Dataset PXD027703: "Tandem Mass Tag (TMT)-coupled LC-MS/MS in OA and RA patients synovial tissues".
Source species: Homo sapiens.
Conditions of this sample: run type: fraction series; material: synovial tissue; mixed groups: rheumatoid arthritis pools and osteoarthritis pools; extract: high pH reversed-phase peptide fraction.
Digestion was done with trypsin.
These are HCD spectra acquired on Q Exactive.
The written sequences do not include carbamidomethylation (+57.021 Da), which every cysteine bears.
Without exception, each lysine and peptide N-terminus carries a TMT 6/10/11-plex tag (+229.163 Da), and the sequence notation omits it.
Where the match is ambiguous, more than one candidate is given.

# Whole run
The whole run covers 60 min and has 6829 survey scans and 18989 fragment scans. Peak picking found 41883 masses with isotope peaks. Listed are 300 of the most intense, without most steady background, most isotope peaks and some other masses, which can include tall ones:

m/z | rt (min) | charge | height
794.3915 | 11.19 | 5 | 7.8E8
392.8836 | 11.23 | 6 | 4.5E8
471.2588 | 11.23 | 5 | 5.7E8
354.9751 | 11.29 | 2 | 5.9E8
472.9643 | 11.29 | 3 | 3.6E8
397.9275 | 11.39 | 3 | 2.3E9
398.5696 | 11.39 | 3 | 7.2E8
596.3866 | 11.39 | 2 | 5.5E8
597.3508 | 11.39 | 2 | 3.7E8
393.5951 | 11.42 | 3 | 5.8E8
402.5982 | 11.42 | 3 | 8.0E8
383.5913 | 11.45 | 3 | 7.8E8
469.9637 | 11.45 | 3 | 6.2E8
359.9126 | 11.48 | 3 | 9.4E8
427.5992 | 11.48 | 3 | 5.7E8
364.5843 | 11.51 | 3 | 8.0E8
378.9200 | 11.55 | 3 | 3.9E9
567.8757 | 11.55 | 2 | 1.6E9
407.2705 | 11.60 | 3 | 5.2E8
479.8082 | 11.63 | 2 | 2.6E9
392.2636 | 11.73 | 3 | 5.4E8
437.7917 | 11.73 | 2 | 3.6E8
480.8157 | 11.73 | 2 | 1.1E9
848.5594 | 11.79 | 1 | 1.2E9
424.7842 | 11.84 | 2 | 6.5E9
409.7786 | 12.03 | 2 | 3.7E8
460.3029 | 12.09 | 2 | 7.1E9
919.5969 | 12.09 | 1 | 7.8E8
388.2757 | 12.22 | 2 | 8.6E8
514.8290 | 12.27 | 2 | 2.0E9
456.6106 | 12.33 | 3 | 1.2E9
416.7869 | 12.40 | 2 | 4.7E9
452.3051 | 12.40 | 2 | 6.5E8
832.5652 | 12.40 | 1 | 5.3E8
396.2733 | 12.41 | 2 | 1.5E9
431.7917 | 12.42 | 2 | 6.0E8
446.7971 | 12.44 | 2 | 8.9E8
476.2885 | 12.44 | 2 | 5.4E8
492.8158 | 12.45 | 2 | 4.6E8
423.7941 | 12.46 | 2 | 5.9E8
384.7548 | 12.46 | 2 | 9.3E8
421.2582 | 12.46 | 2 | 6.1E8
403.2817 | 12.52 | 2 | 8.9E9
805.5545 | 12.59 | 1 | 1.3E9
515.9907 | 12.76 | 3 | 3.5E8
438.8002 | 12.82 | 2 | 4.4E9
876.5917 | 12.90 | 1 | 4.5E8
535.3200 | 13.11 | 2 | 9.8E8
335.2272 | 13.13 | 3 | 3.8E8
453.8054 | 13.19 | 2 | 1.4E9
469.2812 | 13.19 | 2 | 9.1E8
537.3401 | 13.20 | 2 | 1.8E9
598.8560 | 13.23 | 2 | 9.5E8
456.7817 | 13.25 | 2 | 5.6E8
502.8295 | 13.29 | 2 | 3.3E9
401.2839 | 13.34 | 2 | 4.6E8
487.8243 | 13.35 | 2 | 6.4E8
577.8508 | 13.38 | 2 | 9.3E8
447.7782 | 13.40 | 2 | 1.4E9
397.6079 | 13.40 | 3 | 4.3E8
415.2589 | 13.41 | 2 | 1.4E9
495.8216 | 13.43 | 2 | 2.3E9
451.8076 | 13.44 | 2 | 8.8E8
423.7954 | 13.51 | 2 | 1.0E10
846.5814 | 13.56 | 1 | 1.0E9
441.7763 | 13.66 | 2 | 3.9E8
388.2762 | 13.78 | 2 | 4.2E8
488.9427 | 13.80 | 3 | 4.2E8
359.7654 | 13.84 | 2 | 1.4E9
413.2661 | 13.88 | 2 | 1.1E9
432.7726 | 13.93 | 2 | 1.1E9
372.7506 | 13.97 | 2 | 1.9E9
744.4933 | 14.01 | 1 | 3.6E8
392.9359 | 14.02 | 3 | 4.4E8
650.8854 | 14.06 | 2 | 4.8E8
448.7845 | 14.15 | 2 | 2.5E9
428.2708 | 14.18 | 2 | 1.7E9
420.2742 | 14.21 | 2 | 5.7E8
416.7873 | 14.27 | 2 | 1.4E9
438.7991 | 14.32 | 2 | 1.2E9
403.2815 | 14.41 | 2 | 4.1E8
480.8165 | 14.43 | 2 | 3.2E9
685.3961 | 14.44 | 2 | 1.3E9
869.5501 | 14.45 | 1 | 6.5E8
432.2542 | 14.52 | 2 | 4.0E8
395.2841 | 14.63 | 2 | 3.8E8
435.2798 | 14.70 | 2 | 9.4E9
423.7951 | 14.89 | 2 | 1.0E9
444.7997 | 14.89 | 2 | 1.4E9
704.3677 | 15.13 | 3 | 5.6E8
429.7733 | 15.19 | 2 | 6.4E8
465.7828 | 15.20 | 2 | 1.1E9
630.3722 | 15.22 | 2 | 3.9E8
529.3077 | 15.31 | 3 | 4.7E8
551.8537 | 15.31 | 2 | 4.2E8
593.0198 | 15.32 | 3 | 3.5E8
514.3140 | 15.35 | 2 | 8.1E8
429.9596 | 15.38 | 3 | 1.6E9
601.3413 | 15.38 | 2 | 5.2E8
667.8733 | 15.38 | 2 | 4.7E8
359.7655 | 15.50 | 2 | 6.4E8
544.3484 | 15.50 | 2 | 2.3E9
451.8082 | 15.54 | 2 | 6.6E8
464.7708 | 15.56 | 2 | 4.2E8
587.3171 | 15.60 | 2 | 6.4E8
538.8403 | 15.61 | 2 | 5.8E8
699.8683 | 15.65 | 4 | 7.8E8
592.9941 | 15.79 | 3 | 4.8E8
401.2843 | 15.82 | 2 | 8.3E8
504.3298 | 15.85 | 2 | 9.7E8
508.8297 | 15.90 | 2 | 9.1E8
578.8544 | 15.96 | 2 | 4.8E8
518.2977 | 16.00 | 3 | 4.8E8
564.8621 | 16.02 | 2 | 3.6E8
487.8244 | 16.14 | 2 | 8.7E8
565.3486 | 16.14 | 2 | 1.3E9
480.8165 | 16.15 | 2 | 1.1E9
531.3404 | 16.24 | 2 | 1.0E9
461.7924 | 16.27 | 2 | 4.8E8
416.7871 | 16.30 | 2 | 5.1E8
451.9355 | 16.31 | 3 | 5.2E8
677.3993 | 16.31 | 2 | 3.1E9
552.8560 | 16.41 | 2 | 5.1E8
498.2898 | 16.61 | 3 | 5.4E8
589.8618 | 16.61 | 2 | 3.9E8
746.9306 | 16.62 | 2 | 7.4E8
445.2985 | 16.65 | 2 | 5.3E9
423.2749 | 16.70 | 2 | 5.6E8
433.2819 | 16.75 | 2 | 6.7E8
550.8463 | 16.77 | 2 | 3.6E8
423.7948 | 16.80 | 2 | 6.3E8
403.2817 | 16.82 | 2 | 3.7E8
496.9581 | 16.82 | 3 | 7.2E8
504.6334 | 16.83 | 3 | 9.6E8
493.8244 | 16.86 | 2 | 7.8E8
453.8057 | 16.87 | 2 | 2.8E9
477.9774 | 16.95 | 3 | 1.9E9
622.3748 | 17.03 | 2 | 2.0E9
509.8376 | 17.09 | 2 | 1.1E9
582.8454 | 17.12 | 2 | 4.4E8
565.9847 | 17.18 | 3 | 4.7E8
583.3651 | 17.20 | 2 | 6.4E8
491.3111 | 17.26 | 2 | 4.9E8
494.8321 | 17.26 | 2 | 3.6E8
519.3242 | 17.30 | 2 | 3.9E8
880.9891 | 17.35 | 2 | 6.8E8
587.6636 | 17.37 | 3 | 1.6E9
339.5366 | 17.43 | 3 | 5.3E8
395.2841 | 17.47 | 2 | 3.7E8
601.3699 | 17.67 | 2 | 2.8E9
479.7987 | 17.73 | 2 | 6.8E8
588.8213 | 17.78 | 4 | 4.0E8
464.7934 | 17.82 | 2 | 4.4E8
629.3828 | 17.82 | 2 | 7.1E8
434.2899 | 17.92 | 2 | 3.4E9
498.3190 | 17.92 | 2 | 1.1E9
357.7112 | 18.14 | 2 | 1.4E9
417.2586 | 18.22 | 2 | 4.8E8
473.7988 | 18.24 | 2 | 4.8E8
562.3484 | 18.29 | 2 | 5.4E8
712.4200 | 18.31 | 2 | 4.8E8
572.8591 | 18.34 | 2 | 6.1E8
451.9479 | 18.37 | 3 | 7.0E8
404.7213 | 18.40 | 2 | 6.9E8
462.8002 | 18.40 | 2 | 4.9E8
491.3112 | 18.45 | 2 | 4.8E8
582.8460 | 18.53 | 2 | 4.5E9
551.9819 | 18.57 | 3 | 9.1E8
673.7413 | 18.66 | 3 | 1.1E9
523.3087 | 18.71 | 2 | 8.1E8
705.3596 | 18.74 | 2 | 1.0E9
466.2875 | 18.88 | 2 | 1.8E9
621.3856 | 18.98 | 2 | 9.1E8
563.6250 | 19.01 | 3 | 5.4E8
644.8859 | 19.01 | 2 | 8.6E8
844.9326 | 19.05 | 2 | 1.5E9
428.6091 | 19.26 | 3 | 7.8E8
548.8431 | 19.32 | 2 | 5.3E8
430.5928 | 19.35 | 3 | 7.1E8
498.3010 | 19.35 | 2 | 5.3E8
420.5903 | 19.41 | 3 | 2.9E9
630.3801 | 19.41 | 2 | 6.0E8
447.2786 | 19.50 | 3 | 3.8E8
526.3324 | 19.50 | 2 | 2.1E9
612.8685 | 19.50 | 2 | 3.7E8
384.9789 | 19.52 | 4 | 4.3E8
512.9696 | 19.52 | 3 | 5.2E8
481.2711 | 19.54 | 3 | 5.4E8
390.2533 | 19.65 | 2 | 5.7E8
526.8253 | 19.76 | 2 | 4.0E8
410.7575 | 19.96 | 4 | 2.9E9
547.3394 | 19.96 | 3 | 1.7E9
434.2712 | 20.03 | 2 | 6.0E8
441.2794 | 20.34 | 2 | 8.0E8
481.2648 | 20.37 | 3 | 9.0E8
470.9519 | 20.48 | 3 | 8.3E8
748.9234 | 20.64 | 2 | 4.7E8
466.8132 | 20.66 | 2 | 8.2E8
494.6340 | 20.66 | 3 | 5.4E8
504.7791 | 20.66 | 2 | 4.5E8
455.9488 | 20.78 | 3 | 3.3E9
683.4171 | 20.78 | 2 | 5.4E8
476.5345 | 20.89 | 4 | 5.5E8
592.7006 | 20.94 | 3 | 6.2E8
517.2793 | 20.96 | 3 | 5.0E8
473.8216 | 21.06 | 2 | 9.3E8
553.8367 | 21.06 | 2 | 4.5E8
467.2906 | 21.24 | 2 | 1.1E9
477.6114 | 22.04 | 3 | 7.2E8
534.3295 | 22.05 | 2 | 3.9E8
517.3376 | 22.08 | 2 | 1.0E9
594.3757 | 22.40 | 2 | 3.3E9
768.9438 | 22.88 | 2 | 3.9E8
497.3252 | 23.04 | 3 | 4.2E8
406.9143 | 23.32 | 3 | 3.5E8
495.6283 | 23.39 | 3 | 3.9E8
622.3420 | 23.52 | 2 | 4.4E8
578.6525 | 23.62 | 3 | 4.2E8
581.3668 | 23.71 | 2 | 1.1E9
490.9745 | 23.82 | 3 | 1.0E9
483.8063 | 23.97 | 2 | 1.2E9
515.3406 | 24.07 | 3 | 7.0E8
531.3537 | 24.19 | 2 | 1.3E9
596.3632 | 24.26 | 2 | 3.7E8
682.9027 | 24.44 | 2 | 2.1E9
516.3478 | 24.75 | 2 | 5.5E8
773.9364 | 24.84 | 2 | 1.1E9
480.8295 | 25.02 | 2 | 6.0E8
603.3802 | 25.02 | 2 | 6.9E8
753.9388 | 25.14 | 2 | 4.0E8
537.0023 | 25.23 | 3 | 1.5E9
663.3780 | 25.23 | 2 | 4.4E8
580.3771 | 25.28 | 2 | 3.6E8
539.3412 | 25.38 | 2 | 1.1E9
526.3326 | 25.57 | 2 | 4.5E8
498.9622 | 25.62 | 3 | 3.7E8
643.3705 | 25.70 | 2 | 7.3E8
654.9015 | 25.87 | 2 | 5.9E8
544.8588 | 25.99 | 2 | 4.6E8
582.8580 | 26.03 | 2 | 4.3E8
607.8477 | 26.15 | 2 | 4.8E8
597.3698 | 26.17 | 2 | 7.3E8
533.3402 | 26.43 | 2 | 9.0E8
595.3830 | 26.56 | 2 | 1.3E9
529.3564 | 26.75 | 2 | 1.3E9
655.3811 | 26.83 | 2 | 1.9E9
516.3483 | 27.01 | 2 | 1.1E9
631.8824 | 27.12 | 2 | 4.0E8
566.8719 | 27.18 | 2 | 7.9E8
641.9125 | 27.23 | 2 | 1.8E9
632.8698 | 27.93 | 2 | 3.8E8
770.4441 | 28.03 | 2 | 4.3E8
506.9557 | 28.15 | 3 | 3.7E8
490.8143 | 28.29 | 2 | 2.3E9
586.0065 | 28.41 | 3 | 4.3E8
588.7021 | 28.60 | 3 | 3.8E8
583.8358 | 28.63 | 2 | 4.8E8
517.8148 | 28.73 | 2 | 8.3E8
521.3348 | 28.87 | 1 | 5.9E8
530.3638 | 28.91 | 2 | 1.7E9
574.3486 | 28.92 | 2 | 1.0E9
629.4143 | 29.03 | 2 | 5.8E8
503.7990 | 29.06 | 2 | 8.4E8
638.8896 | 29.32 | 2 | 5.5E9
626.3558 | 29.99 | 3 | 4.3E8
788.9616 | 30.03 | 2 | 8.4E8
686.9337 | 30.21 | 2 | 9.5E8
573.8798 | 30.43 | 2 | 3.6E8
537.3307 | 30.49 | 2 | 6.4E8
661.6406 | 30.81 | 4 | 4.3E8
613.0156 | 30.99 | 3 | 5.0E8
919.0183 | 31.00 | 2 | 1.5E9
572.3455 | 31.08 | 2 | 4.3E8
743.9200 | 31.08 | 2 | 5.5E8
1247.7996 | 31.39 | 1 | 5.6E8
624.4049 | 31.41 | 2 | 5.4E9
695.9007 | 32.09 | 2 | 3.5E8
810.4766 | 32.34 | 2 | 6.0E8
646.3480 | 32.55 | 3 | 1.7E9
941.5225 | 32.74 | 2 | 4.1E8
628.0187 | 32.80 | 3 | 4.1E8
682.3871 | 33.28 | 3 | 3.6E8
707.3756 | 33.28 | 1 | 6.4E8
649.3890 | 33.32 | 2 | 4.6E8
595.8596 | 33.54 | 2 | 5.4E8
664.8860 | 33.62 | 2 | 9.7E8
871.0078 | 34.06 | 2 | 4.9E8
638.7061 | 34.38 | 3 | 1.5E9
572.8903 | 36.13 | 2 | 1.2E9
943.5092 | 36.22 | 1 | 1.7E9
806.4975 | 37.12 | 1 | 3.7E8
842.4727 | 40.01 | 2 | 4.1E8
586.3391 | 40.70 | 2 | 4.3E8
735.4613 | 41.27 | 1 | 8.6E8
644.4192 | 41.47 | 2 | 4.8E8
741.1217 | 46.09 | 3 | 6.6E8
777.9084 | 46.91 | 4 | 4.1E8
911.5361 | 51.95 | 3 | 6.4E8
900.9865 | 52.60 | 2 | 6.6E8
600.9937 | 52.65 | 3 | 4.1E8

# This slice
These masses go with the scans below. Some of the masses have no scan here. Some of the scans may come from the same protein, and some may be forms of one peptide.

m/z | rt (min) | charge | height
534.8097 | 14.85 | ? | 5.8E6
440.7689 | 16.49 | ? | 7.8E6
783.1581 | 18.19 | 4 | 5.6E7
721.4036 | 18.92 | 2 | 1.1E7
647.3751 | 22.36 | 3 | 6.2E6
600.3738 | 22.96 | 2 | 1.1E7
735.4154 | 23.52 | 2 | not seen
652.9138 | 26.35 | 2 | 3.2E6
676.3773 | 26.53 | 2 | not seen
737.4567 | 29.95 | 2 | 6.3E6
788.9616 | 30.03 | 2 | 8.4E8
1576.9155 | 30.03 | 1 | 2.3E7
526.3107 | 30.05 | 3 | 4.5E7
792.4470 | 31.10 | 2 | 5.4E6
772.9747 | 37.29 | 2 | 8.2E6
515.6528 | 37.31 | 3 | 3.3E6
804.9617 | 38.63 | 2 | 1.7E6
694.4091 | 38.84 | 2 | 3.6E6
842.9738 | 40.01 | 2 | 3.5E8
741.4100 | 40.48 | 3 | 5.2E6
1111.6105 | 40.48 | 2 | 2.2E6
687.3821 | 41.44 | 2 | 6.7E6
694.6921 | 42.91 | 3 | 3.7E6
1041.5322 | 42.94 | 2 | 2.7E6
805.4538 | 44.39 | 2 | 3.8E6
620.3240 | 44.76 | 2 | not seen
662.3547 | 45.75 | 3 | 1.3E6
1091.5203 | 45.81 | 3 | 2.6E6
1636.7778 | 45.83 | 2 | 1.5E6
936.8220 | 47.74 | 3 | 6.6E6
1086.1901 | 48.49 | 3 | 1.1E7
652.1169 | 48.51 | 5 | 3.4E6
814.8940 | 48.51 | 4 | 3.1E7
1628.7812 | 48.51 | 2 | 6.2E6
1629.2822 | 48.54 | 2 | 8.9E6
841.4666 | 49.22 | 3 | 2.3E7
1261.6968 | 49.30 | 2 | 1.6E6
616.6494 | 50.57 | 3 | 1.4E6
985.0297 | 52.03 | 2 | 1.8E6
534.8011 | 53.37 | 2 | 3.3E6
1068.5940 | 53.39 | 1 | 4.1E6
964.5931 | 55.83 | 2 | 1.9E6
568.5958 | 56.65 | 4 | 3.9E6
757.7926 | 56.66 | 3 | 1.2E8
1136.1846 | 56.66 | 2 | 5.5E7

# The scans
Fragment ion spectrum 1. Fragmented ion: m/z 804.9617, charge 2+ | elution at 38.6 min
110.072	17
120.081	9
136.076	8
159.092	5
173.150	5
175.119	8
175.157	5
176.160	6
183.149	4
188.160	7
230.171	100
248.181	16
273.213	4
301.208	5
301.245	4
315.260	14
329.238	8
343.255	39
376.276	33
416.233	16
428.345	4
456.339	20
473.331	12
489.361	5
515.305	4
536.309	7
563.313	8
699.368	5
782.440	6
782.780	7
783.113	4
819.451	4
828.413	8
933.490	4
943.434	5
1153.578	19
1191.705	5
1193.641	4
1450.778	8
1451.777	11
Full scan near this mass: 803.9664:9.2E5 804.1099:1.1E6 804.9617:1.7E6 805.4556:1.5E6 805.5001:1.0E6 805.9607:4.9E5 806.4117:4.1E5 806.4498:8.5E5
Assignments: 376.276 (y1), 536.309 (y2), 699.368 (y3), 828.413 (y4), 943.434 (y5), 1153.578 (y7), 343.255 (b1), 456.339 (b2), 315.260 (a1), 428.345 (a2), 136.076 (Y immonium), 230.171 (whole tag)
Candidate peptides:
1. LIPIDEYCK (99%)

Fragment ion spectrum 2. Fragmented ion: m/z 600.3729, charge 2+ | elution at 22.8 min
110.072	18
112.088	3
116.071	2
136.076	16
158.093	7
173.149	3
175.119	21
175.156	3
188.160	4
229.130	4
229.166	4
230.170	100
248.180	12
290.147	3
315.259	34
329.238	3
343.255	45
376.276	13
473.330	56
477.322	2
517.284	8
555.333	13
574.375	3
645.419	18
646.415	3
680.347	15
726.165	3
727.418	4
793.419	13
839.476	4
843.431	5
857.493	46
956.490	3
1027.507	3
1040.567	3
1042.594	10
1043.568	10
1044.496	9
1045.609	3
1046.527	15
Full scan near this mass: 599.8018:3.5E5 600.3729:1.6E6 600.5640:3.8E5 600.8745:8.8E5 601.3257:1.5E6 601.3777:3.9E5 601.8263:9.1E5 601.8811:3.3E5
Assignments: none made
Candidate peptides: unassigned

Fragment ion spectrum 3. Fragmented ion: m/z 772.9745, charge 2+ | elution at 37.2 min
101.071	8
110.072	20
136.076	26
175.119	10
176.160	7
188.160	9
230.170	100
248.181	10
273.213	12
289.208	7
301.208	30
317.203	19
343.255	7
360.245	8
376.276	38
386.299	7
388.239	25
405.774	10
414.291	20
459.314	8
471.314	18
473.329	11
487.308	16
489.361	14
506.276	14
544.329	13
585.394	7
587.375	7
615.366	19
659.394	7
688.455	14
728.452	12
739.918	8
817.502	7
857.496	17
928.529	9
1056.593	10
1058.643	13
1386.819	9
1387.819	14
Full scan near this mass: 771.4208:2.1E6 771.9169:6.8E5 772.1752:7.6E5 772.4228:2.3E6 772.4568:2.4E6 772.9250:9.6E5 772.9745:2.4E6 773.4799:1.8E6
Assignments: 376.276 (y1), 489.361 (y2), 688.455 (y4), 817.502 (y5), 1058.643 (y8), 317.203 (b1), 388.239 (b2), 487.308 (b3), 544.329 (b4), 615.366 (b5), 728.452 (b6), 857.496 (b7), 928.529 (b8), 1056.593 (b9), 289.208 (a1), 360.245 (a2), 459.314 (a3), 587.375 (a5), 101.071 (Q immonium), 230.170 (whole tag)
Candidate peptides:
1. SAVGALEAQLK (99%)

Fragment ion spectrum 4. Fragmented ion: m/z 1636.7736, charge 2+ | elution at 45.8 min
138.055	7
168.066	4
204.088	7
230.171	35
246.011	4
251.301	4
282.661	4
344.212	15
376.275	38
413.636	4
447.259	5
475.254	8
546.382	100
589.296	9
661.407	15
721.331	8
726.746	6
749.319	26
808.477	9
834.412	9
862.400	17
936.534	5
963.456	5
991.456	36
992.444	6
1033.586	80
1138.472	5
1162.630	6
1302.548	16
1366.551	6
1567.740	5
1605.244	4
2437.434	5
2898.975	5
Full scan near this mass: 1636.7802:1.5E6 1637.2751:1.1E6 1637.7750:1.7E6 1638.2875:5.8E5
Assignments: 376.275 (y1), 546.382 (y3), 661.407 (y4), 808.477 (y5), 936.534 (y7), 1033.586 (y8), 1162.630 (y9), 344.212 (b1), 475.254 (b2), 589.296 (b3), 749.319 (b4), 862.400 (b5), 991.456 (b6), 447.259 (a2), 721.331 (a4), 834.412 (a5), 963.456 (a6), 230.171 (whole tag)
Candidate peptides:
1. NMNCIEM[Oxidation]GGNPLENSGFEPGAFDGLK (99%)

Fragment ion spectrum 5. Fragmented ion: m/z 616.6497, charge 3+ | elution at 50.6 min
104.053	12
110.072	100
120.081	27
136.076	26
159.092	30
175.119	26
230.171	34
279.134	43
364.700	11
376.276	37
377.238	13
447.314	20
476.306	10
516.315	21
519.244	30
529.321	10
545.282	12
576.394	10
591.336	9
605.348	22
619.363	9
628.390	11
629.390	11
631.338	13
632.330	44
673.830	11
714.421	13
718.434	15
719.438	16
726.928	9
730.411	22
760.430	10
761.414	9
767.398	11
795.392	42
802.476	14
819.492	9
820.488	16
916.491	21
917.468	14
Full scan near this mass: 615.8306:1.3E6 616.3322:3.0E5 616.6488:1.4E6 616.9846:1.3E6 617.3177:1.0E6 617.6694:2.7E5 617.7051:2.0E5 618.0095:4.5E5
Assignments: 175.119 (y1), 516.315 (y4), 631.338 (y5), 730.411 (y6), 916.491 (y7), 519.244 (b2), 632.330 (b3), 795.392 (b4), 767.398 (a4), 110.072 (H immonium), 136.076 (Y immonium), 159.092 (W immonium), 230.171 (whole tag)
Candidate peptides:
1. CELYHWVDLLDR (99%)

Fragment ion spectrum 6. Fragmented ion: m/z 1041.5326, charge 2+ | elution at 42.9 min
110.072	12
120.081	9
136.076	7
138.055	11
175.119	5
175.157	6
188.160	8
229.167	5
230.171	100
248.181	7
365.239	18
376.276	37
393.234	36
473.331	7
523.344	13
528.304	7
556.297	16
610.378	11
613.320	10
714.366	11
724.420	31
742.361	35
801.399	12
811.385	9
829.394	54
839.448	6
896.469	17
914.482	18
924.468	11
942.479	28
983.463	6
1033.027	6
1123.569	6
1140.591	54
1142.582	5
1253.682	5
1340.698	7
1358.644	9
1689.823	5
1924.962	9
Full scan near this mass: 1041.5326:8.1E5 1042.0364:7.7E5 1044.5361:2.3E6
Assignments: 376.276 (y1), 523.344 (y2), 610.378 (y3), 724.420 (y4), 839.448 (y5), 896.469 (y6), 1140.591 (y8), 1253.682 (y9), 1340.698 (y10), 1689.823 (y13), 393.234 (b1), 556.297 (b2), 613.320 (b3), 742.361 (b4), 829.394 (b5), 942.479 (b6), 1358.644 (b10), 1123.569 (y8-NH3), 811.385 (b5-H2O), 924.468 (b6-H2O), 365.239 (a1), 528.304 (a2), 714.366 (a4), 801.399 (a5), 914.482 (a6), 1033.027 (p-NH3^2), 120.081 (F immonium), 136.076 (Y immonium), 230.171 (whole tag)
Candidate peptides:
1. YYGESLPFGDNSFK (99%)

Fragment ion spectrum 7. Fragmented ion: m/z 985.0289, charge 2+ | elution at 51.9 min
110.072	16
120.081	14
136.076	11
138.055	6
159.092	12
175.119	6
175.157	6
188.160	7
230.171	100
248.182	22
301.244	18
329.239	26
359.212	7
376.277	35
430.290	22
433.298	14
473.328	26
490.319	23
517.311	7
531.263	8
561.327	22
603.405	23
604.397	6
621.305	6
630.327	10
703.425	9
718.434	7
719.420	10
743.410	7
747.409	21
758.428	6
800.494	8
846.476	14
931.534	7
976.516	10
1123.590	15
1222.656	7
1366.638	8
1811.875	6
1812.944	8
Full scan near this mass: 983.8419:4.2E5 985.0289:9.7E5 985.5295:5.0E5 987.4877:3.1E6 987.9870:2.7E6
Assignments: 376.277 (y1), 433.298 (y2), 490.319 (y3), 603.405 (y4), 718.434 (y5), 976.516 (y7), 1123.590 (y8), 1222.656 (y9), 329.239 (b1), 430.290 (b2), 561.327 (b3), 747.409 (b4), 846.476 (b5), 301.244 (a1), 120.081 (F immonium), 159.092 (W immonium), 230.171 (whole tag)
Candidate peptides:
1. VTMWVFEEDIGGK (99%)

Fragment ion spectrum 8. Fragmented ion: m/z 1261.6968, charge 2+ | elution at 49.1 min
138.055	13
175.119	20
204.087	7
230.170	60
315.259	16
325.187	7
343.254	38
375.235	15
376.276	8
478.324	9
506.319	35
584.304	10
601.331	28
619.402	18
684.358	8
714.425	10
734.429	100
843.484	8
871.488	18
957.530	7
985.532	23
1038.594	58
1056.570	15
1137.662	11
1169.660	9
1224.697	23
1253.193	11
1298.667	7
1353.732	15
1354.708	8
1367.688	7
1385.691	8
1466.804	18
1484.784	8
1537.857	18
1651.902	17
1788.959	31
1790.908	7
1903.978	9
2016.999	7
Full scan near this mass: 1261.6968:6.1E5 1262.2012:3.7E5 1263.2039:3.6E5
Assignments: 175.119 (y1), 375.235 (y3), 601.331 (y5), 1038.594 (y9), 1137.662 (y10), 1224.697 (y11), 1353.732 (y12), 1537.857 (y14), 1651.902 (y15), 1788.959 (y16), 1903.978 (y17), 343.254 (b1), 506.319 (b2), 619.402 (b3), 734.429 (b4), 871.488 (b5), 985.532 (b6), 1056.570 (b7), 1169.660 (b8), 1484.784 (b11), 584.304 (y5-NH3), 684.358 (b10-H2O^2), 315.259 (a1), 478.324 (a2), 957.530 (a6), 325.187 (int. PLN), 230.170 (whole tag)
Candidate peptides:
1. LYLDHNALESVPLNLPESLR (99%)

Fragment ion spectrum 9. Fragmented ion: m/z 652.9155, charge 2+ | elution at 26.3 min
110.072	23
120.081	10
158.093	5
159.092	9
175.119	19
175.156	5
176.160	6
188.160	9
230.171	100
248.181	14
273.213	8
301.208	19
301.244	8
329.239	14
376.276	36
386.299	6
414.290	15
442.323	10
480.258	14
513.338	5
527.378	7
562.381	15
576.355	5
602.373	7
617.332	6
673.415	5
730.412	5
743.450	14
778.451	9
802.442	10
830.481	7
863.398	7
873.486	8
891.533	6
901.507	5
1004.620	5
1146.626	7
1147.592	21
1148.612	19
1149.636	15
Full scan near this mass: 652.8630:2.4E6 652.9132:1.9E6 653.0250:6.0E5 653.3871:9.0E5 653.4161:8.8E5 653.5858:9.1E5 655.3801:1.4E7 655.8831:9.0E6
Assignments: 376.276 (y1), 562.381 (y3), 778.451 (y5), 891.533 (y6), 1004.620 (y7), 301.208 (b1), 414.290 (b2), 527.378 (b3), 743.450 (b5), 830.481 (b6), 273.213 (a1), 386.299 (a2), 230.171 (whole tag)
Candidate peptides:
1. AIITDSVK (99%)

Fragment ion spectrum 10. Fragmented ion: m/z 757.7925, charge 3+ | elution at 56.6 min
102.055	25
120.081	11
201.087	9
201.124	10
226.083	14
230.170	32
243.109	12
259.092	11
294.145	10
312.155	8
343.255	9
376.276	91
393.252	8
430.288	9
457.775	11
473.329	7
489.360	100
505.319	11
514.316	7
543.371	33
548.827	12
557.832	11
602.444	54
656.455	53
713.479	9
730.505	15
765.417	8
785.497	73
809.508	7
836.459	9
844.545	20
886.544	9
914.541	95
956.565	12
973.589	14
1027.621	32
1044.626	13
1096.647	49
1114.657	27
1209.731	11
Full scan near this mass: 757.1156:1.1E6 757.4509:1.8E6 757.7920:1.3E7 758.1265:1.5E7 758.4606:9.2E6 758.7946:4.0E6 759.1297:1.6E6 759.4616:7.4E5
Assignments: 376.276 (y1), 489.360 (y2), 602.444 (y3), 730.505 (y4), 844.545 (y5), 973.589 (y6), 1044.626 (y7), 343.255 (b1), 430.288 (b2), 543.371 (b3), 656.455 (b4), 785.497 (b5), 914.541 (b6), 1027.621 (b7), 1114.657 (b8), 713.479 (y4-NH3), 956.565 (y6-NH3), 1096.647 (b8-H2O), 1209.731 (b9-H2O), 886.544 (a6), 201.087 (int. AE), 201.124 (int. SL), 243.109 (int. NQ), 259.092 (int. EE), 102.055 (E immonium), 230.170 (whole tag)
Candidate peptides:
1. LSLLEELSLAENQLLK (99%)

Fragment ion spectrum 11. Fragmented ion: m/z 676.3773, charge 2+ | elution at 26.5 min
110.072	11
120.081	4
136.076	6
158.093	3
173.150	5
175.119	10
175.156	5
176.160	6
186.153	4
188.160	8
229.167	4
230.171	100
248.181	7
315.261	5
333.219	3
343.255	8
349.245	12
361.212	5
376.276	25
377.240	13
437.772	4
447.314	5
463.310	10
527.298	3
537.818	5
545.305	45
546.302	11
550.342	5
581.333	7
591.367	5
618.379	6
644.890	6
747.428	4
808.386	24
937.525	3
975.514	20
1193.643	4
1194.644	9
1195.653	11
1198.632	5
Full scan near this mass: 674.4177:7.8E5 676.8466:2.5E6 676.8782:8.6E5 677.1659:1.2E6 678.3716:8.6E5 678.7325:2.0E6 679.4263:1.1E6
Assignments: 376.276 (y1), 618.379 (y4), 747.428 (y5), 975.514 (y7), 377.240 (b1), 349.245 (a1), 120.081 (F immonium), 230.171 (whole tag)
Candidate peptides:
1. FPMEGGQK (98%)

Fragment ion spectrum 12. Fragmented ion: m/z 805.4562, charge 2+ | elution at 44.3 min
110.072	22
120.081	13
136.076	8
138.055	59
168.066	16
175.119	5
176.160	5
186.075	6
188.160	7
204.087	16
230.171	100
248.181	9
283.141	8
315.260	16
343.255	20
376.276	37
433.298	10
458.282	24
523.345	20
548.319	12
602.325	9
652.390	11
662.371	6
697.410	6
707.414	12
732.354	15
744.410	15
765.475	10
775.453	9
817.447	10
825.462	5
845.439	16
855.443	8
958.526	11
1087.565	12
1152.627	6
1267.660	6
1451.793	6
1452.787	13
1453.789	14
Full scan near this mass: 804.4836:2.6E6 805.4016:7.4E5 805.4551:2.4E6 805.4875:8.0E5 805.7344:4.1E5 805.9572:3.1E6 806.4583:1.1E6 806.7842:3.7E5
Assignments: 376.276 (y1), 523.345 (y2), 652.390 (y3), 765.475 (y4), 1152.627 (y7), 1267.660 (y8), 343.255 (b1), 458.282 (b2), 732.354 (b4), 845.439 (b5), 958.526 (b6), 1087.565 (b7), 315.260 (a1), 817.447 (a5), 120.081 (F immonium), 230.171 (whole tag)
Candidate peptides:
1. IDCNLLEFK (99%)

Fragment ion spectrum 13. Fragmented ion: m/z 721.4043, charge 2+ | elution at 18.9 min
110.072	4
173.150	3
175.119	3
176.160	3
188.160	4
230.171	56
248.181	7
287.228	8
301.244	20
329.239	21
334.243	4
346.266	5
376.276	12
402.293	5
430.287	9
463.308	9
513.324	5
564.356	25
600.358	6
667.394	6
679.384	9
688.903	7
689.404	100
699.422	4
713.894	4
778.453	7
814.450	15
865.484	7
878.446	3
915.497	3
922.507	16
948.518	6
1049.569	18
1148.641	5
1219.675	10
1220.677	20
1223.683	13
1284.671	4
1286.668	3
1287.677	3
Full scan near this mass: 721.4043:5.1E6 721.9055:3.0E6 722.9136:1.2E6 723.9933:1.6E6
Assignments: 376.276 (y1), 463.308 (y2), 564.356 (y3), 679.384 (y4), 778.453 (y5), 865.484 (y6), 329.239 (b1), 430.287 (b2), 878.446 (b6), 948.518 (y7-CH4SO), 1049.569 (y8-CH4SO), 513.324 (b3-CH4SO), 600.358 (b4-CH4SO), 699.422 (b5-CH4SO), 814.450 (b6-CH4SO), 915.497 (b7-CH4SO), 301.244 (a1), 402.293 (a2), 689.404 (p-CH4SO^2), 230.171 (whole tag)
Candidate peptides:
1. VTM[Oxidation]SVDTSK (99%)

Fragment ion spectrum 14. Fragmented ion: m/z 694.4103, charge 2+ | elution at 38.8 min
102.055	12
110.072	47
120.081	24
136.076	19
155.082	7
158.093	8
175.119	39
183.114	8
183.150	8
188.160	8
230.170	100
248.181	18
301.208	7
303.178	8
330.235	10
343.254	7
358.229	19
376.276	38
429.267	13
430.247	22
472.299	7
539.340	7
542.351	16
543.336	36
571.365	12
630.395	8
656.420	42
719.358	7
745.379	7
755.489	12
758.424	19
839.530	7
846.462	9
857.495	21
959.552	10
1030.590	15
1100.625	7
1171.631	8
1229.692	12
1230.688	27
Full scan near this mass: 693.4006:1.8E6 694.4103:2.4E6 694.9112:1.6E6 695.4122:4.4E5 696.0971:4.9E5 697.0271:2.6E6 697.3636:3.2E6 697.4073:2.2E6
Assignments: 175.119 (y1), 630.395 (y6), 846.462 (y8), 959.552 (y9), 1030.590 (y10), 358.229 (b1), 429.267 (b2), 542.351 (b3), 758.424 (b5), 857.495 (b6), 1100.625 (b9), 158.093 (y1-NH3), 330.235 (a1), 102.055 (E immonium), 230.170 (whole tag)
Candidate peptides:
1. QALSEVTAALR (99%)

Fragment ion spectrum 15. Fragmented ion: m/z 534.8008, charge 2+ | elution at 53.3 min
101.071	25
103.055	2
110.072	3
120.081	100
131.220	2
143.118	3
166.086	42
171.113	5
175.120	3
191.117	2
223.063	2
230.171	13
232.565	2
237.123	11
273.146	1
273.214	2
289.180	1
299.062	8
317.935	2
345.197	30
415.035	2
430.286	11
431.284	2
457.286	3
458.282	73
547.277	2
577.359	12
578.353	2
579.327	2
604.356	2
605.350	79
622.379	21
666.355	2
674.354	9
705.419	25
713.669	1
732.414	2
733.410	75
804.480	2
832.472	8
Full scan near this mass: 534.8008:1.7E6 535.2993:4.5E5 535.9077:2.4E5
Assignments: 166.086 (y1), 237.123 (y2), 345.197 (b1), 458.282 (b2), 605.350 (b3), 733.410 (b4), 832.472 (b5), 430.286 (a2), 577.359 (a3), 804.480 (a5), 143.118 (int. VA-CO), 171.113 (int. VA), 101.071 (Q immonium), 120.081 (F immonium), 230.171 (whole tag)
Candidate peptides:
1. DLFQVAF (95%)

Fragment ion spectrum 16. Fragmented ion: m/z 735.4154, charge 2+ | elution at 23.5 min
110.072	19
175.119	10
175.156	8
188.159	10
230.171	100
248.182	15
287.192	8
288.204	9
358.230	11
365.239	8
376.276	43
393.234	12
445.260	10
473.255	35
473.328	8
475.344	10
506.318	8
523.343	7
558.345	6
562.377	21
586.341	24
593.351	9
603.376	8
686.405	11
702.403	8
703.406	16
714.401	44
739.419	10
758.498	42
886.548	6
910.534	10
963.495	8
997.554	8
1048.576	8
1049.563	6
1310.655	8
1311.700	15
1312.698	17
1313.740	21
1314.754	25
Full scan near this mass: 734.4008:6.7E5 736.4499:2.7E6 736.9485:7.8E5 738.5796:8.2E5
Assignments: 376.276 (y1), 523.343 (y2), 739.419 (y4), 393.234 (b1), 506.318 (b2), 593.351 (b3), 473.255 (y6-H2O^2), 365.239 (a1), 110.072 (H immonium), 230.171 (whole tag)
Candidate peptides:
1. YLSHSEFK via the M+1 peak (99%)

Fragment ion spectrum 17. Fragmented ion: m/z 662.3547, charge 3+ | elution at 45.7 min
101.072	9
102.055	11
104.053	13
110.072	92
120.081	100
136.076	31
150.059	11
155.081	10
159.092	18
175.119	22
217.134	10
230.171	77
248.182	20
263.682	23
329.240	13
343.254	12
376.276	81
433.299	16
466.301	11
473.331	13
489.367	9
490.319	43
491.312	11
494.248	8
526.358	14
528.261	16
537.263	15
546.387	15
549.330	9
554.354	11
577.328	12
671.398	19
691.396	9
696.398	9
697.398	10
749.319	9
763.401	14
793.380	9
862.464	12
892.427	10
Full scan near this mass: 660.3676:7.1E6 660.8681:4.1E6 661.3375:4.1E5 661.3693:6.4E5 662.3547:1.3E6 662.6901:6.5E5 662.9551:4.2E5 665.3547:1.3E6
Relative to scan 7, the neutral mass is about 16.00 Da heavier. Recurring here: that scan's b1, y1, y2 and y3. Moved by the same mass: that scan's b3 to 577.328, b4 to 763.401, b5 to 862.464.
Assignments: 376.276 (y1), 433.299 (y2), 490.319 (y3), 329.240 (b1), 577.328 (b3), 763.401 (b4), 862.464 (b5), 549.330 (a3), 102.055 (E immonium), 104.053 (M immonium), 120.081 (F immonium), 159.092 (W immonium), 230.171 (whole tag)
Candidate peptides:
1. VTM[Oxidation]WVFEEDIGGK (99%)

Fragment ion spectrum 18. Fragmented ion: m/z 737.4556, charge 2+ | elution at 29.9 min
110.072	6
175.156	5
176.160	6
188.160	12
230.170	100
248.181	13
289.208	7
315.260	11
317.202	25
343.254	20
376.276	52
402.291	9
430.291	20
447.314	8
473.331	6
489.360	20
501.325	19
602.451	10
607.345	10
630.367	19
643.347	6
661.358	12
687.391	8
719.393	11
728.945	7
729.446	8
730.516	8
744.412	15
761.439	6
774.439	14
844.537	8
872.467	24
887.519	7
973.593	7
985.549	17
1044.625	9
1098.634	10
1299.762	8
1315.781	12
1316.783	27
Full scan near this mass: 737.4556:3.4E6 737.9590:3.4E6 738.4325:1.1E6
Against scan 10, the neutral mass is about 797.46 Da lighter. The peaks in common include that scan's y1, y2, y3, y4, y5, y6 and y7. Moved by the same mass: scan 10's b8 to 317.202 (b1 here).
Assignments: 376.276 (y1), 489.360 (y2), 602.451 (y3), 730.516 (y4), 844.537 (y5), 973.593 (y6), 1044.625 (y7), 317.202 (b1), 430.291 (b2), 501.325 (b3), 630.367 (b4), 744.412 (b5), 872.467 (b6), 985.549 (b7), 1098.634 (b8), 289.208 (a1), 402.291 (a2), 473.331 (a3), 728.945 (p-NH3^2), 230.170 (whole tag), 729.446 (p-NH3^2 isotope)
Candidate peptides:
1. SLAENQLLK (99%)

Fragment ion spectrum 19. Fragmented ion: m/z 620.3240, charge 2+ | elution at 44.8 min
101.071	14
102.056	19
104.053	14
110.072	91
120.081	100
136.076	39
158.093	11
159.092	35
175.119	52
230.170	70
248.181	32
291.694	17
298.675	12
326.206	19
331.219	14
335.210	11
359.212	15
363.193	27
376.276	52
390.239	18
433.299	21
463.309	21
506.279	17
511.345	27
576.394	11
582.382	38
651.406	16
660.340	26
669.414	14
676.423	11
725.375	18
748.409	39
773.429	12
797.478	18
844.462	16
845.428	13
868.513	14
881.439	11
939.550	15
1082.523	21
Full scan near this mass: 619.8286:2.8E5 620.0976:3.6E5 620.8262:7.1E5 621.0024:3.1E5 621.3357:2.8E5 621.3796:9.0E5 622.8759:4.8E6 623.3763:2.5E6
Assignments: 175.119 (y1), 881.439 (y6), 359.212 (b1), 506.279 (b2), 748.409 (b4), 158.093 (y1-NH3), 331.219 (a1), 102.056 (E immonium), 104.053 (M immonium), 120.081 (F immonium), 159.092 (W immonium), 230.170 (whole tag)
Candidate peptides:
1. EFIEMWR (85%)

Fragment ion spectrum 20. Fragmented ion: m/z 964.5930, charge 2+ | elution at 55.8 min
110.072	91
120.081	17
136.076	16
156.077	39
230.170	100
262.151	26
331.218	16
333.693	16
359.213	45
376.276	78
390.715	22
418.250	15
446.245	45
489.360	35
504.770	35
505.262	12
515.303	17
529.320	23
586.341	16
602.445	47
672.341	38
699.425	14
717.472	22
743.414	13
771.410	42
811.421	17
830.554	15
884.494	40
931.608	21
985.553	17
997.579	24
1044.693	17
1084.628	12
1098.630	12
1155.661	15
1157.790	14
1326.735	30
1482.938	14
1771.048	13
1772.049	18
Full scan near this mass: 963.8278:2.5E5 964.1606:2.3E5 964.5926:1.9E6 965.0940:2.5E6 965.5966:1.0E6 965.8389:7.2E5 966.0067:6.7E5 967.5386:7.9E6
Assignments: 376.276 (y1), 489.360 (y2), 602.445 (y3), 717.472 (y4), 830.554 (y5), 931.608 (y6), 1044.693 (y7), 1482.938 (y11), 359.213 (b1), 446.245 (b2), 672.341 (b4), 771.410 (b5), 884.494 (b6), 997.579 (b7), 1098.630 (b8), 1326.735 (b10), 331.218 (a1), 418.250 (a2), 515.303 (a3), 743.414 (a5), 230.170 (whole tag)
Candidate peptides:
1. ESPEVLLTLDILK (99%)

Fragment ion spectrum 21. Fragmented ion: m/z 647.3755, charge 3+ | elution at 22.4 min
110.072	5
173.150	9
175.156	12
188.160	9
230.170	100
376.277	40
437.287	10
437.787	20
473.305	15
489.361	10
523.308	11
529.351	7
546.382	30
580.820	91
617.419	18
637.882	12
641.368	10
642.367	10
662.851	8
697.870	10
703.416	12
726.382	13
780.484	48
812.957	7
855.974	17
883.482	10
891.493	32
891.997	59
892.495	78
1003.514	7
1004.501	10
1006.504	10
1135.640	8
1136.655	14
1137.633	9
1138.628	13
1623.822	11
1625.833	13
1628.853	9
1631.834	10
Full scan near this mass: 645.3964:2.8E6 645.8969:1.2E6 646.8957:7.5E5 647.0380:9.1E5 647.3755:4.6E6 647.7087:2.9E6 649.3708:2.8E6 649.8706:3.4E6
Assignments: 376.277 (y1), 489.361 (y2), 546.382 (y3), 617.419 (y4), 780.484 (y5), 523.308 (b5^2), 580.820 (b6^2), 697.870 (b8^2), 726.382 (b9^2), 529.351 (y3-NH3), 641.368 (p-H2O^3), 230.170 (whole tag)
Candidate peptides:
1. SQNKEDYAGLK (99%)

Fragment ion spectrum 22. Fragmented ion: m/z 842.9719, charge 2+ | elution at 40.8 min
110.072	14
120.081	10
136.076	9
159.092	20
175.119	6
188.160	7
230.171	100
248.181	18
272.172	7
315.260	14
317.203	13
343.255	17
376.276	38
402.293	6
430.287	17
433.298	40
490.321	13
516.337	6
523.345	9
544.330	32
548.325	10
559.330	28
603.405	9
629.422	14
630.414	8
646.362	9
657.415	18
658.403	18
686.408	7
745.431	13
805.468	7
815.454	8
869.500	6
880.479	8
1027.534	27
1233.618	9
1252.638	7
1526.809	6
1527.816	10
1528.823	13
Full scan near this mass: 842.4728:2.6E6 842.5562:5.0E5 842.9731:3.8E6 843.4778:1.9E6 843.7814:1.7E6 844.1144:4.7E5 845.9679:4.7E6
Assignments: 376.276 (y1), 433.298 (y2), 548.325 (y3), 880.479 (y6), 1027.534 (y7), 317.203 (b1), 430.287 (b2), 559.330 (b3), 658.403 (b4), 805.468 (b5), 1252.638 (b9), 402.293 (a2), 120.081 (F immonium), 230.171 (whole tag)
Candidate peptides:
1. SIEVFGQFN[Deamidated]GK (98%)
Looks chimeric with: ISNIPDEYFK [z=2] - 523.345 (y2), 544.330 (b3), 657.415 (b4), 686.408 (y3), 815.454 (y4), 869.500 (b6)

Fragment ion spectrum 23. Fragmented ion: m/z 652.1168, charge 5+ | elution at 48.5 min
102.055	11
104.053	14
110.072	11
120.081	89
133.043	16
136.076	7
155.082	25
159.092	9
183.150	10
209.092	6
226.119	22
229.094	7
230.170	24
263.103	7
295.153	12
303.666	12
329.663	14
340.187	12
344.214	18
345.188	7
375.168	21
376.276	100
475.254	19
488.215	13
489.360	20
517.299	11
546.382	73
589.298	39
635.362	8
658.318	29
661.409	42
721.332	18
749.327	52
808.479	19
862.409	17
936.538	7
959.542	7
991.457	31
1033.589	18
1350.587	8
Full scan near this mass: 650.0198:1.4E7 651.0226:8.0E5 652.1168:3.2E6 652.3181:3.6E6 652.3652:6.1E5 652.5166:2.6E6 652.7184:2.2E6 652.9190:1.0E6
Compared with scan 4, this peptide measures about 15.99 Da lighter. The peaks in common include scan 4's b5, b6, y1, y3, y4, y5, y7 and y8.
Assignments: 376.276 (y1), 489.360 (y2), 546.382 (y3), 661.409 (y4), 808.479 (y5), 936.538 (y7), 1033.589 (y8), 517.299 (y8^2), 344.214 (b1), 475.254 (b2), 589.298 (b3), 749.327 (b4), 862.409 (b5), 991.457 (b6), 1350.587 (b10), 721.332 (a4), 155.082 (int. PG), 226.119 (int. PGA), 229.094 (int. GGN), 263.103 (int. FD), 340.187 (int. PLE), 488.215 (int. PGAFD), 102.055 (E immonium), 104.053 (M immonium), 120.081 (F immonium), 133.043 (C(cam) immonium), 230.170 (whole tag)
Candidate peptides:
1. NMNCIEMGGNPLENSGFEPGAFDGLK (99%)

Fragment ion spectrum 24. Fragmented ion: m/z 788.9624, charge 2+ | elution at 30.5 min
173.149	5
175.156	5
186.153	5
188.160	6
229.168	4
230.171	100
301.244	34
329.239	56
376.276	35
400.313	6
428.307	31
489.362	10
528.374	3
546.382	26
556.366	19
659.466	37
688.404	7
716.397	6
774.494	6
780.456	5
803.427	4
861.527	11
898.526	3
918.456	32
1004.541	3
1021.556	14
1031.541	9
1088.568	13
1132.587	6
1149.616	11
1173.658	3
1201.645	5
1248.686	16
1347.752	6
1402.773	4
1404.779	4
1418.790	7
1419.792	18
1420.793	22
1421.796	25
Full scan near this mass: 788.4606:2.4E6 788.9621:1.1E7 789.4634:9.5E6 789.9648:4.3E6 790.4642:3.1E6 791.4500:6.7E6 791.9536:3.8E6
Assignments: 376.276 (y1), 489.362 (y2), 546.382 (y3), 659.466 (y4), 774.494 (y5), 861.527 (y6), 1021.556 (y7), 1149.616 (y8), 1248.686 (y9), 329.239 (b1), 428.307 (b2), 556.366 (b3), 716.397 (b4), 803.427 (b5), 918.456 (b6), 1031.541 (b7), 1088.568 (b8), 1201.645 (b9), 1132.587 (y8-NH3), 301.244 (a1), 400.313 (a2), 528.374 (a3), 688.404 (a4), 1173.658 (a9), 230.171 (whole tag)
Candidate peptides:
1. VVQCSDLGLK (99%)

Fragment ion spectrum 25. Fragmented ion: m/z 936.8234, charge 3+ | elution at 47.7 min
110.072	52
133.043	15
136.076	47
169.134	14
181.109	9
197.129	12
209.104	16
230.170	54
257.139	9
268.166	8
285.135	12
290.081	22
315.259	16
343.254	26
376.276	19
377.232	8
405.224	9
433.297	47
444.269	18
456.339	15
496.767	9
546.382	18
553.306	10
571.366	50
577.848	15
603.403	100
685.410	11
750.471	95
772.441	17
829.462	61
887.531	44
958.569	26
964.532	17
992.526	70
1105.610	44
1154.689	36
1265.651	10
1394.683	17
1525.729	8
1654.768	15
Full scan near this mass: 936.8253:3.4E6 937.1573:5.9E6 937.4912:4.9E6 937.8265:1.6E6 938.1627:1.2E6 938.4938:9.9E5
Assignments: 376.276 (y1), 433.297 (y2), 546.382 (y3), 603.403 (y4), 750.471 (y5), 887.531 (y6), 444.269 (y6^2), 958.569 (y7), 1154.689 (y9), 577.848 (y9^2), 343.254 (b1), 456.339 (b2), 571.366 (b3), 685.410 (b5), 772.441 (b6), 829.462 (b7), 992.526 (b8), 1105.610 (b9), 1265.651 (b10), 1394.683 (b11), 1525.729 (b12), 1654.768 (b13), 315.259 (a1), 964.532 (a8), 169.134 (int. PV-CO), 181.109 (int. AH-CO), 197.129 (int. PV), 209.104 (int. AH), 257.139 (int. HF-CO), 268.166 (int. PVA), 285.135 (int. HF), 290.081 (int. CE), 405.224 (int. PVAH), 110.072 (H immonium), 133.043 (C(cam) immonium), 136.076 (Y immonium), 230.170 (whole tag)
Candidate peptides:
1. IIDGGSGYLCEMEPVAHFGLGK (99%)

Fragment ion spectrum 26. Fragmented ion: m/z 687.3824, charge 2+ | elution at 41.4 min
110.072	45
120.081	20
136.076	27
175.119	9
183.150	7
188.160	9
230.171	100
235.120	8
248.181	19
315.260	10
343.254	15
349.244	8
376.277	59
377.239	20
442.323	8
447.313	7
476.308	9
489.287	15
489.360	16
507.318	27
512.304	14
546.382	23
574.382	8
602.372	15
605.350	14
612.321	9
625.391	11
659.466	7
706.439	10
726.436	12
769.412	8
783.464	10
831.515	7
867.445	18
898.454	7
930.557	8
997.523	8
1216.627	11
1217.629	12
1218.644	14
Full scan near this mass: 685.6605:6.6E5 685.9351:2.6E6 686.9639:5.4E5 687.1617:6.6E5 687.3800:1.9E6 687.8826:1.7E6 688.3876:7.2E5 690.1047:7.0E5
Assignments: 376.277 (y1), 507.318 (y2), 769.412 (y4), 898.454 (y5), 997.523 (y6), 377.239 (b1), 476.308 (b2), 605.350 (b3), 867.445 (b5), 349.244 (a1), 120.081 (F immonium), 230.171 (whole tag)
Candidate peptides:
1. FVEFDMK (98%)

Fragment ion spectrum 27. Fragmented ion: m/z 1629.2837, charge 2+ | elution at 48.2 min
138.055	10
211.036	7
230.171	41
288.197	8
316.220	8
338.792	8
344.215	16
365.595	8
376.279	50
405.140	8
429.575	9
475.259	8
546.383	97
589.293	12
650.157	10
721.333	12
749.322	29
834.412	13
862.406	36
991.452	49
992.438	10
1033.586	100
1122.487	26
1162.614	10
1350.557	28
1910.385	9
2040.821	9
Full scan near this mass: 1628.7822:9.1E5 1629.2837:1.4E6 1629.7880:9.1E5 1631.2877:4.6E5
Assignments: 376.279 (y1), 546.383 (y3), 1033.586 (y8), 1162.614 (y9), 344.215 (b1), 475.259 (b2), 589.293 (b3), 749.322 (b4), 862.406 (b5), 991.452 (b6), 1122.487 (b7), 1350.557 (b10), 316.220 (a1), 721.333 (a4), 834.412 (a5), 230.171 (whole tag)
Candidate peptides:
1. NMNCIEMGGNPLENSGFEPGAFDGLK via the M+1 peak (90%)

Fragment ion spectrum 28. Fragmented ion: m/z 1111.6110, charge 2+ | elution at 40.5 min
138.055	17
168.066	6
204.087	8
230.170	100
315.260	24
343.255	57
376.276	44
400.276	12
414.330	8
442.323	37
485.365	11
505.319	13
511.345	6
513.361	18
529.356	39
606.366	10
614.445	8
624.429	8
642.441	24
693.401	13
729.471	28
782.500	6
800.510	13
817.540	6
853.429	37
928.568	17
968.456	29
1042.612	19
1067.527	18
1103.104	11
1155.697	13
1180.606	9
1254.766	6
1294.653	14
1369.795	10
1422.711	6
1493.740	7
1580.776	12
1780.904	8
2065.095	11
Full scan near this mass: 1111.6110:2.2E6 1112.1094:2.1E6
Assignments: 376.276 (y1), 505.319 (y2), 606.366 (y3), 693.401 (y4), 853.429 (y5), 968.456 (y6), 1067.527 (y7), 1180.606 (y8), 1294.653 (y9), 1422.711 (y10), 1493.740 (y11), 1580.776 (y12), 1780.904 (y14), 343.255 (b1), 442.323 (b2), 529.356 (b3), 642.441 (b4), 729.471 (b5), 800.510 (b6), 928.568 (b7), 1042.612 (b8), 1155.697 (b9), 1254.766 (b10), 1369.795 (b11), 511.345 (b3-H2O), 624.429 (b4-H2O), 782.500 (b6-H2O), 315.260 (a1), 414.330 (a2), 614.445 (a4), 1103.104 (p-NH3^2), 230.170 (whole tag)
Candidate peptides:
1. LVSLSAQNLVDCSTEK (99%)

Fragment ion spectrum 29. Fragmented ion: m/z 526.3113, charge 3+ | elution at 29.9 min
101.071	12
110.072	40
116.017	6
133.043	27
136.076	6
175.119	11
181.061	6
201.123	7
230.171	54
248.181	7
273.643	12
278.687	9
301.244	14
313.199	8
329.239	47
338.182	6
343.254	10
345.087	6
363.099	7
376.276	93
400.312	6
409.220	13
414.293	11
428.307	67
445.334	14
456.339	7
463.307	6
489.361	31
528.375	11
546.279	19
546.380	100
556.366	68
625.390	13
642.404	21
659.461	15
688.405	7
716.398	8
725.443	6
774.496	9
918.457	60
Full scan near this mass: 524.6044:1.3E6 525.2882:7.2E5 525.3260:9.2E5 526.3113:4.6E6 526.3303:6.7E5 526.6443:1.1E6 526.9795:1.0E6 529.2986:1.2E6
Same neutral mass as scan 24, at another charge. The peaks in common include scan 24's b3, b4, b6, y1, y2, y3, y4 and y5.
Assignments: 376.276 (y1), 489.361 (y2), 546.380 (y3), 659.461 (y4), 774.496 (y5), 329.239 (b1), 428.307 (b2), 556.366 (b3), 716.398 (b4), 918.457 (b6), 301.244 (a1), 400.312 (a2), 528.375 (a3), 688.405 (a4), 345.087 (int. CSD-H2O), 363.099 (int. CSD), 101.071 (Q immonium), 133.043 (C(cam) immonium), 230.171 (whole tag)
Candidate peptides:
1. VVQCSDLGLK (99%)

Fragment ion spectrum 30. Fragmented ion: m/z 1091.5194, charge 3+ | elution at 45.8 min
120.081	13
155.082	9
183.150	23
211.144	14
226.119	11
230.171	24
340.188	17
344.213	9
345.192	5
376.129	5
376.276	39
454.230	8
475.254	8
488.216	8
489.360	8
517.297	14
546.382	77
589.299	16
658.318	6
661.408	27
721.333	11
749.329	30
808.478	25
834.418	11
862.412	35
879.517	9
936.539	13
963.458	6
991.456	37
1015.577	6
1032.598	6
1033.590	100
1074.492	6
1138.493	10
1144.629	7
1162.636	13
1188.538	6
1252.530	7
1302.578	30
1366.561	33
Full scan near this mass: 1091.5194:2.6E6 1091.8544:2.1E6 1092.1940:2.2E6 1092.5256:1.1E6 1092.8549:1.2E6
The same neutral mass as scan 4, at another charge and at about the same time. The peaks in common include scan 4's b6, y1, y3, y4, y5, y7, y8 and y9.
Assignments: 376.276 (y1), 489.360 (y2), 546.382 (y3), 661.408 (y4), 808.478 (y5), 879.517 (y6), 936.539 (y7), 1033.590 (y8), 517.297 (y8^2), 1162.636 (y9), 344.213 (b1), 475.254 (b2), 589.299 (b3), 749.329 (b4), 862.412 (b5), 991.456 (b6), 1138.493 (b7), 1252.530 (b9), 1015.577 (y8-H2O), 1144.629 (y9-H2O), 1074.492 (b7-CH4SO), 1188.538 (b9-CH4SO), 1302.578 (b10-CH4SO), 721.333 (a4), 834.418 (a5), 963.458 (a6), 155.082 (int. PG), 183.150 (int. PL-CO), 211.144 (int. PL), 226.119 (int. PGA), 340.188 (int. PLE), 376.129 (int. M[Oxidation]GGN), 454.230 (int. NPLE), 488.216 (int. PGAFD), 120.081 (F immonium), 230.171 (whole tag)
Candidate peptides:
1. NMNCIEM[Oxidation]GGNPLENSGFEPGAFDGLK (99%)

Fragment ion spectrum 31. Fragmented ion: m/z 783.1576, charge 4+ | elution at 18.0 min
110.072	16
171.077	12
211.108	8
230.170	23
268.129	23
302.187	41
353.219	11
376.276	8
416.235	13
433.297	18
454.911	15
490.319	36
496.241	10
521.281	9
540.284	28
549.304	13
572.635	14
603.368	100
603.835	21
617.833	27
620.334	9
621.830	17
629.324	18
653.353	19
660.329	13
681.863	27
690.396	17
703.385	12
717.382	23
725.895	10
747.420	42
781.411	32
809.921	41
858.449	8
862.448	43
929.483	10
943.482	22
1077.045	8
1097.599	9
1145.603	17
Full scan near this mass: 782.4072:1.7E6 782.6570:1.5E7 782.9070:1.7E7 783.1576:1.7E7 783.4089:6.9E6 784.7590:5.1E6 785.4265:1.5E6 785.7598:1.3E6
Assignments: 376.276 (y1), 603.835 (y10^2), 703.385 (y12^2), 781.411 (b11^2), 416.235 (y6-H2O^2), 110.072 (H immonium), 230.170 (whole tag)
Candidate peptides:
1. HVLEEDIGYYLCQASNGVGTDISK via the M+3 peak (15%)
2. NEGTSSSAPVLEEGDTDPWTLPQLK (10%)
Another sequence also explains some of the peaks.

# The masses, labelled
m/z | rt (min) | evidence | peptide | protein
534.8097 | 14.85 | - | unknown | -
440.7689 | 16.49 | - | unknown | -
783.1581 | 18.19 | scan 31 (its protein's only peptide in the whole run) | HVLEEDIGYYLCQASNGVGTDISK via the M+3 peak (only a guess) | DSCAML1, if the peptide is right (rests on one peptide)
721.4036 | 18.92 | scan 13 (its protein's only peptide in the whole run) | VTM[Oxidation]SVDTSK | IGHV4-28 (rests on one peptide)
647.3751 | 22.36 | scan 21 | SQNKEDYAGLK | GSTO1
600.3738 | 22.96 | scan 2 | unknown | -
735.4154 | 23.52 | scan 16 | YLSHSEFK via the M+1 peak | GCN1
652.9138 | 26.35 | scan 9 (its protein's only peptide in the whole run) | AIITDSVK | IPO9 (rests on one peptide)
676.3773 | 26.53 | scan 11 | FPMEGGQK | SH3PXD2B
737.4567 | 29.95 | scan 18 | SLAENQLLK | OGN
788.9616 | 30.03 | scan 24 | VVQCSDLGLK | BGN
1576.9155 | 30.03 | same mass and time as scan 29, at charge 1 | VVQCSDLGLK | BGN
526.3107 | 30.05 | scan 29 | VVQCSDLGLK | BGN
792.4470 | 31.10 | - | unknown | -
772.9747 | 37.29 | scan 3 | SAVGALEAQLK | CTSS
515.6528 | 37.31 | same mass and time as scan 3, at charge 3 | SAVGALEAQLK | CTSS
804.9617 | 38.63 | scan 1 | LIPIDEYCK | SH3PXD2B
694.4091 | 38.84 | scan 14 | QALSEVTAALR | STIM1
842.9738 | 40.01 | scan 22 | SIEVFGQFN[Deamidated]GK | C9
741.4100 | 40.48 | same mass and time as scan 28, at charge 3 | LVSLSAQNLVDCSTEK | CTSS
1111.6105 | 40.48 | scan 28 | LVSLSAQNLVDCSTEK | CTSS
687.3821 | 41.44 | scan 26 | FVEFDMK | LIMS1 (or a close relative)
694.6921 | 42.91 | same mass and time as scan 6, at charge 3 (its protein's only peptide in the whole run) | YYGESLPFGDNSFK | PRCP (rests on one peptide)
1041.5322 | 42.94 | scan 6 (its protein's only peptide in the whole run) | YYGESLPFGDNSFK | PRCP (rests on one peptide)
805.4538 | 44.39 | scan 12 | IDCNLLEFK | ATP6V1C1
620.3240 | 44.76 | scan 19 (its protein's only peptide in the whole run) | EFIEMWR | TRMT10C (rests on one peptide)
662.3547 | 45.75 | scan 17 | VTM[Oxidation]WVFEEDIGGK | GPD1
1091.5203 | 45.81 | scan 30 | NMNCIEM[Oxidation]GGNPLENSGFEPGAFDGLK | BGN
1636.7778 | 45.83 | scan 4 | NMNCIEM[Oxidation]GGNPLENSGFEPGAFDGLK | BGN
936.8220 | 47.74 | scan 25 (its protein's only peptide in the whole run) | IIDGGSGYLCEMEPVAHFGLGK | CRTAC1 (rests on one peptide)
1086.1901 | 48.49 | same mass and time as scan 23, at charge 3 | NMNCIEMGGNPLENSGFEPGAFDGLK | BGN
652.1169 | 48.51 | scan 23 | NMNCIEMGGNPLENSGFEPGAFDGLK | BGN
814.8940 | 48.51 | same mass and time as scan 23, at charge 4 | NMNCIEMGGNPLENSGFEPGAFDGLK | BGN
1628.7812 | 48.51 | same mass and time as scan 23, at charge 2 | NMNCIEMGGNPLENSGFEPGAFDGLK | BGN
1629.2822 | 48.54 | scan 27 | NMNCIEMGGNPLENSGFEPGAFDGLK via the M+1 peak | BGN
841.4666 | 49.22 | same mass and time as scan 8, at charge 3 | LYLDHNALESVPLNLPESLR | OGN
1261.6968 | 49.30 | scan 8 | LYLDHNALESVPLNLPESLR | OGN
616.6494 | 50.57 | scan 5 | CELYHWVDLLDR | HUWE1
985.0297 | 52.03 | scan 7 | VTMWVFEEDIGGK | GPD1
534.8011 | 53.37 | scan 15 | DLFQVAF | DYNC1H1
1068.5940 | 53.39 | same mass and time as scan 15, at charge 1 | DLFQVAF | DYNC1H1
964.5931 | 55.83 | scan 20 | ESPEVLLTLDILK | DYNC1H1
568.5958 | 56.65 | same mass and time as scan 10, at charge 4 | LSLLEELSLAENQLLK | OGN
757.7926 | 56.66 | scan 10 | LSLLEELSLAENQLLK | OGN
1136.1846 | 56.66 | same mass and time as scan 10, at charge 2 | LSLLEELSLAENQLLK | OGN

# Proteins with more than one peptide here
- Scans 1 and 11: 2 peptides of SH3 and PX domain-containing protein 2B (SH3PXD2B, A1X283). These scans cover residues 59-66 and 95-103 of its 911 residues.
- Scans 3 and 28: 2 peptides of Cathepsin S (CTSS, P25774). These scans cover residues 143-153 and 159-174 of its 331 residues.
- Scans 4, 23, 24, 27, 29 and 30: 2 peptides of Biglycan (BGN, P21810). These scans cover residues 73-82 and 184-209 of its 368 residues.
- Scans 8, 10 and 18: 3 peptides of Mimecan (OGN, P20774). These scans cover residues 166-181 and 218-237 of its 298 residues.
- Scans 15 and 20: 2 peptides of Cytoplasmic dynein 1 heavy chain 1 (DYNC1H1, Q14204). These scans cover residues 293-305 and 3862-3868 of its 4646 residues.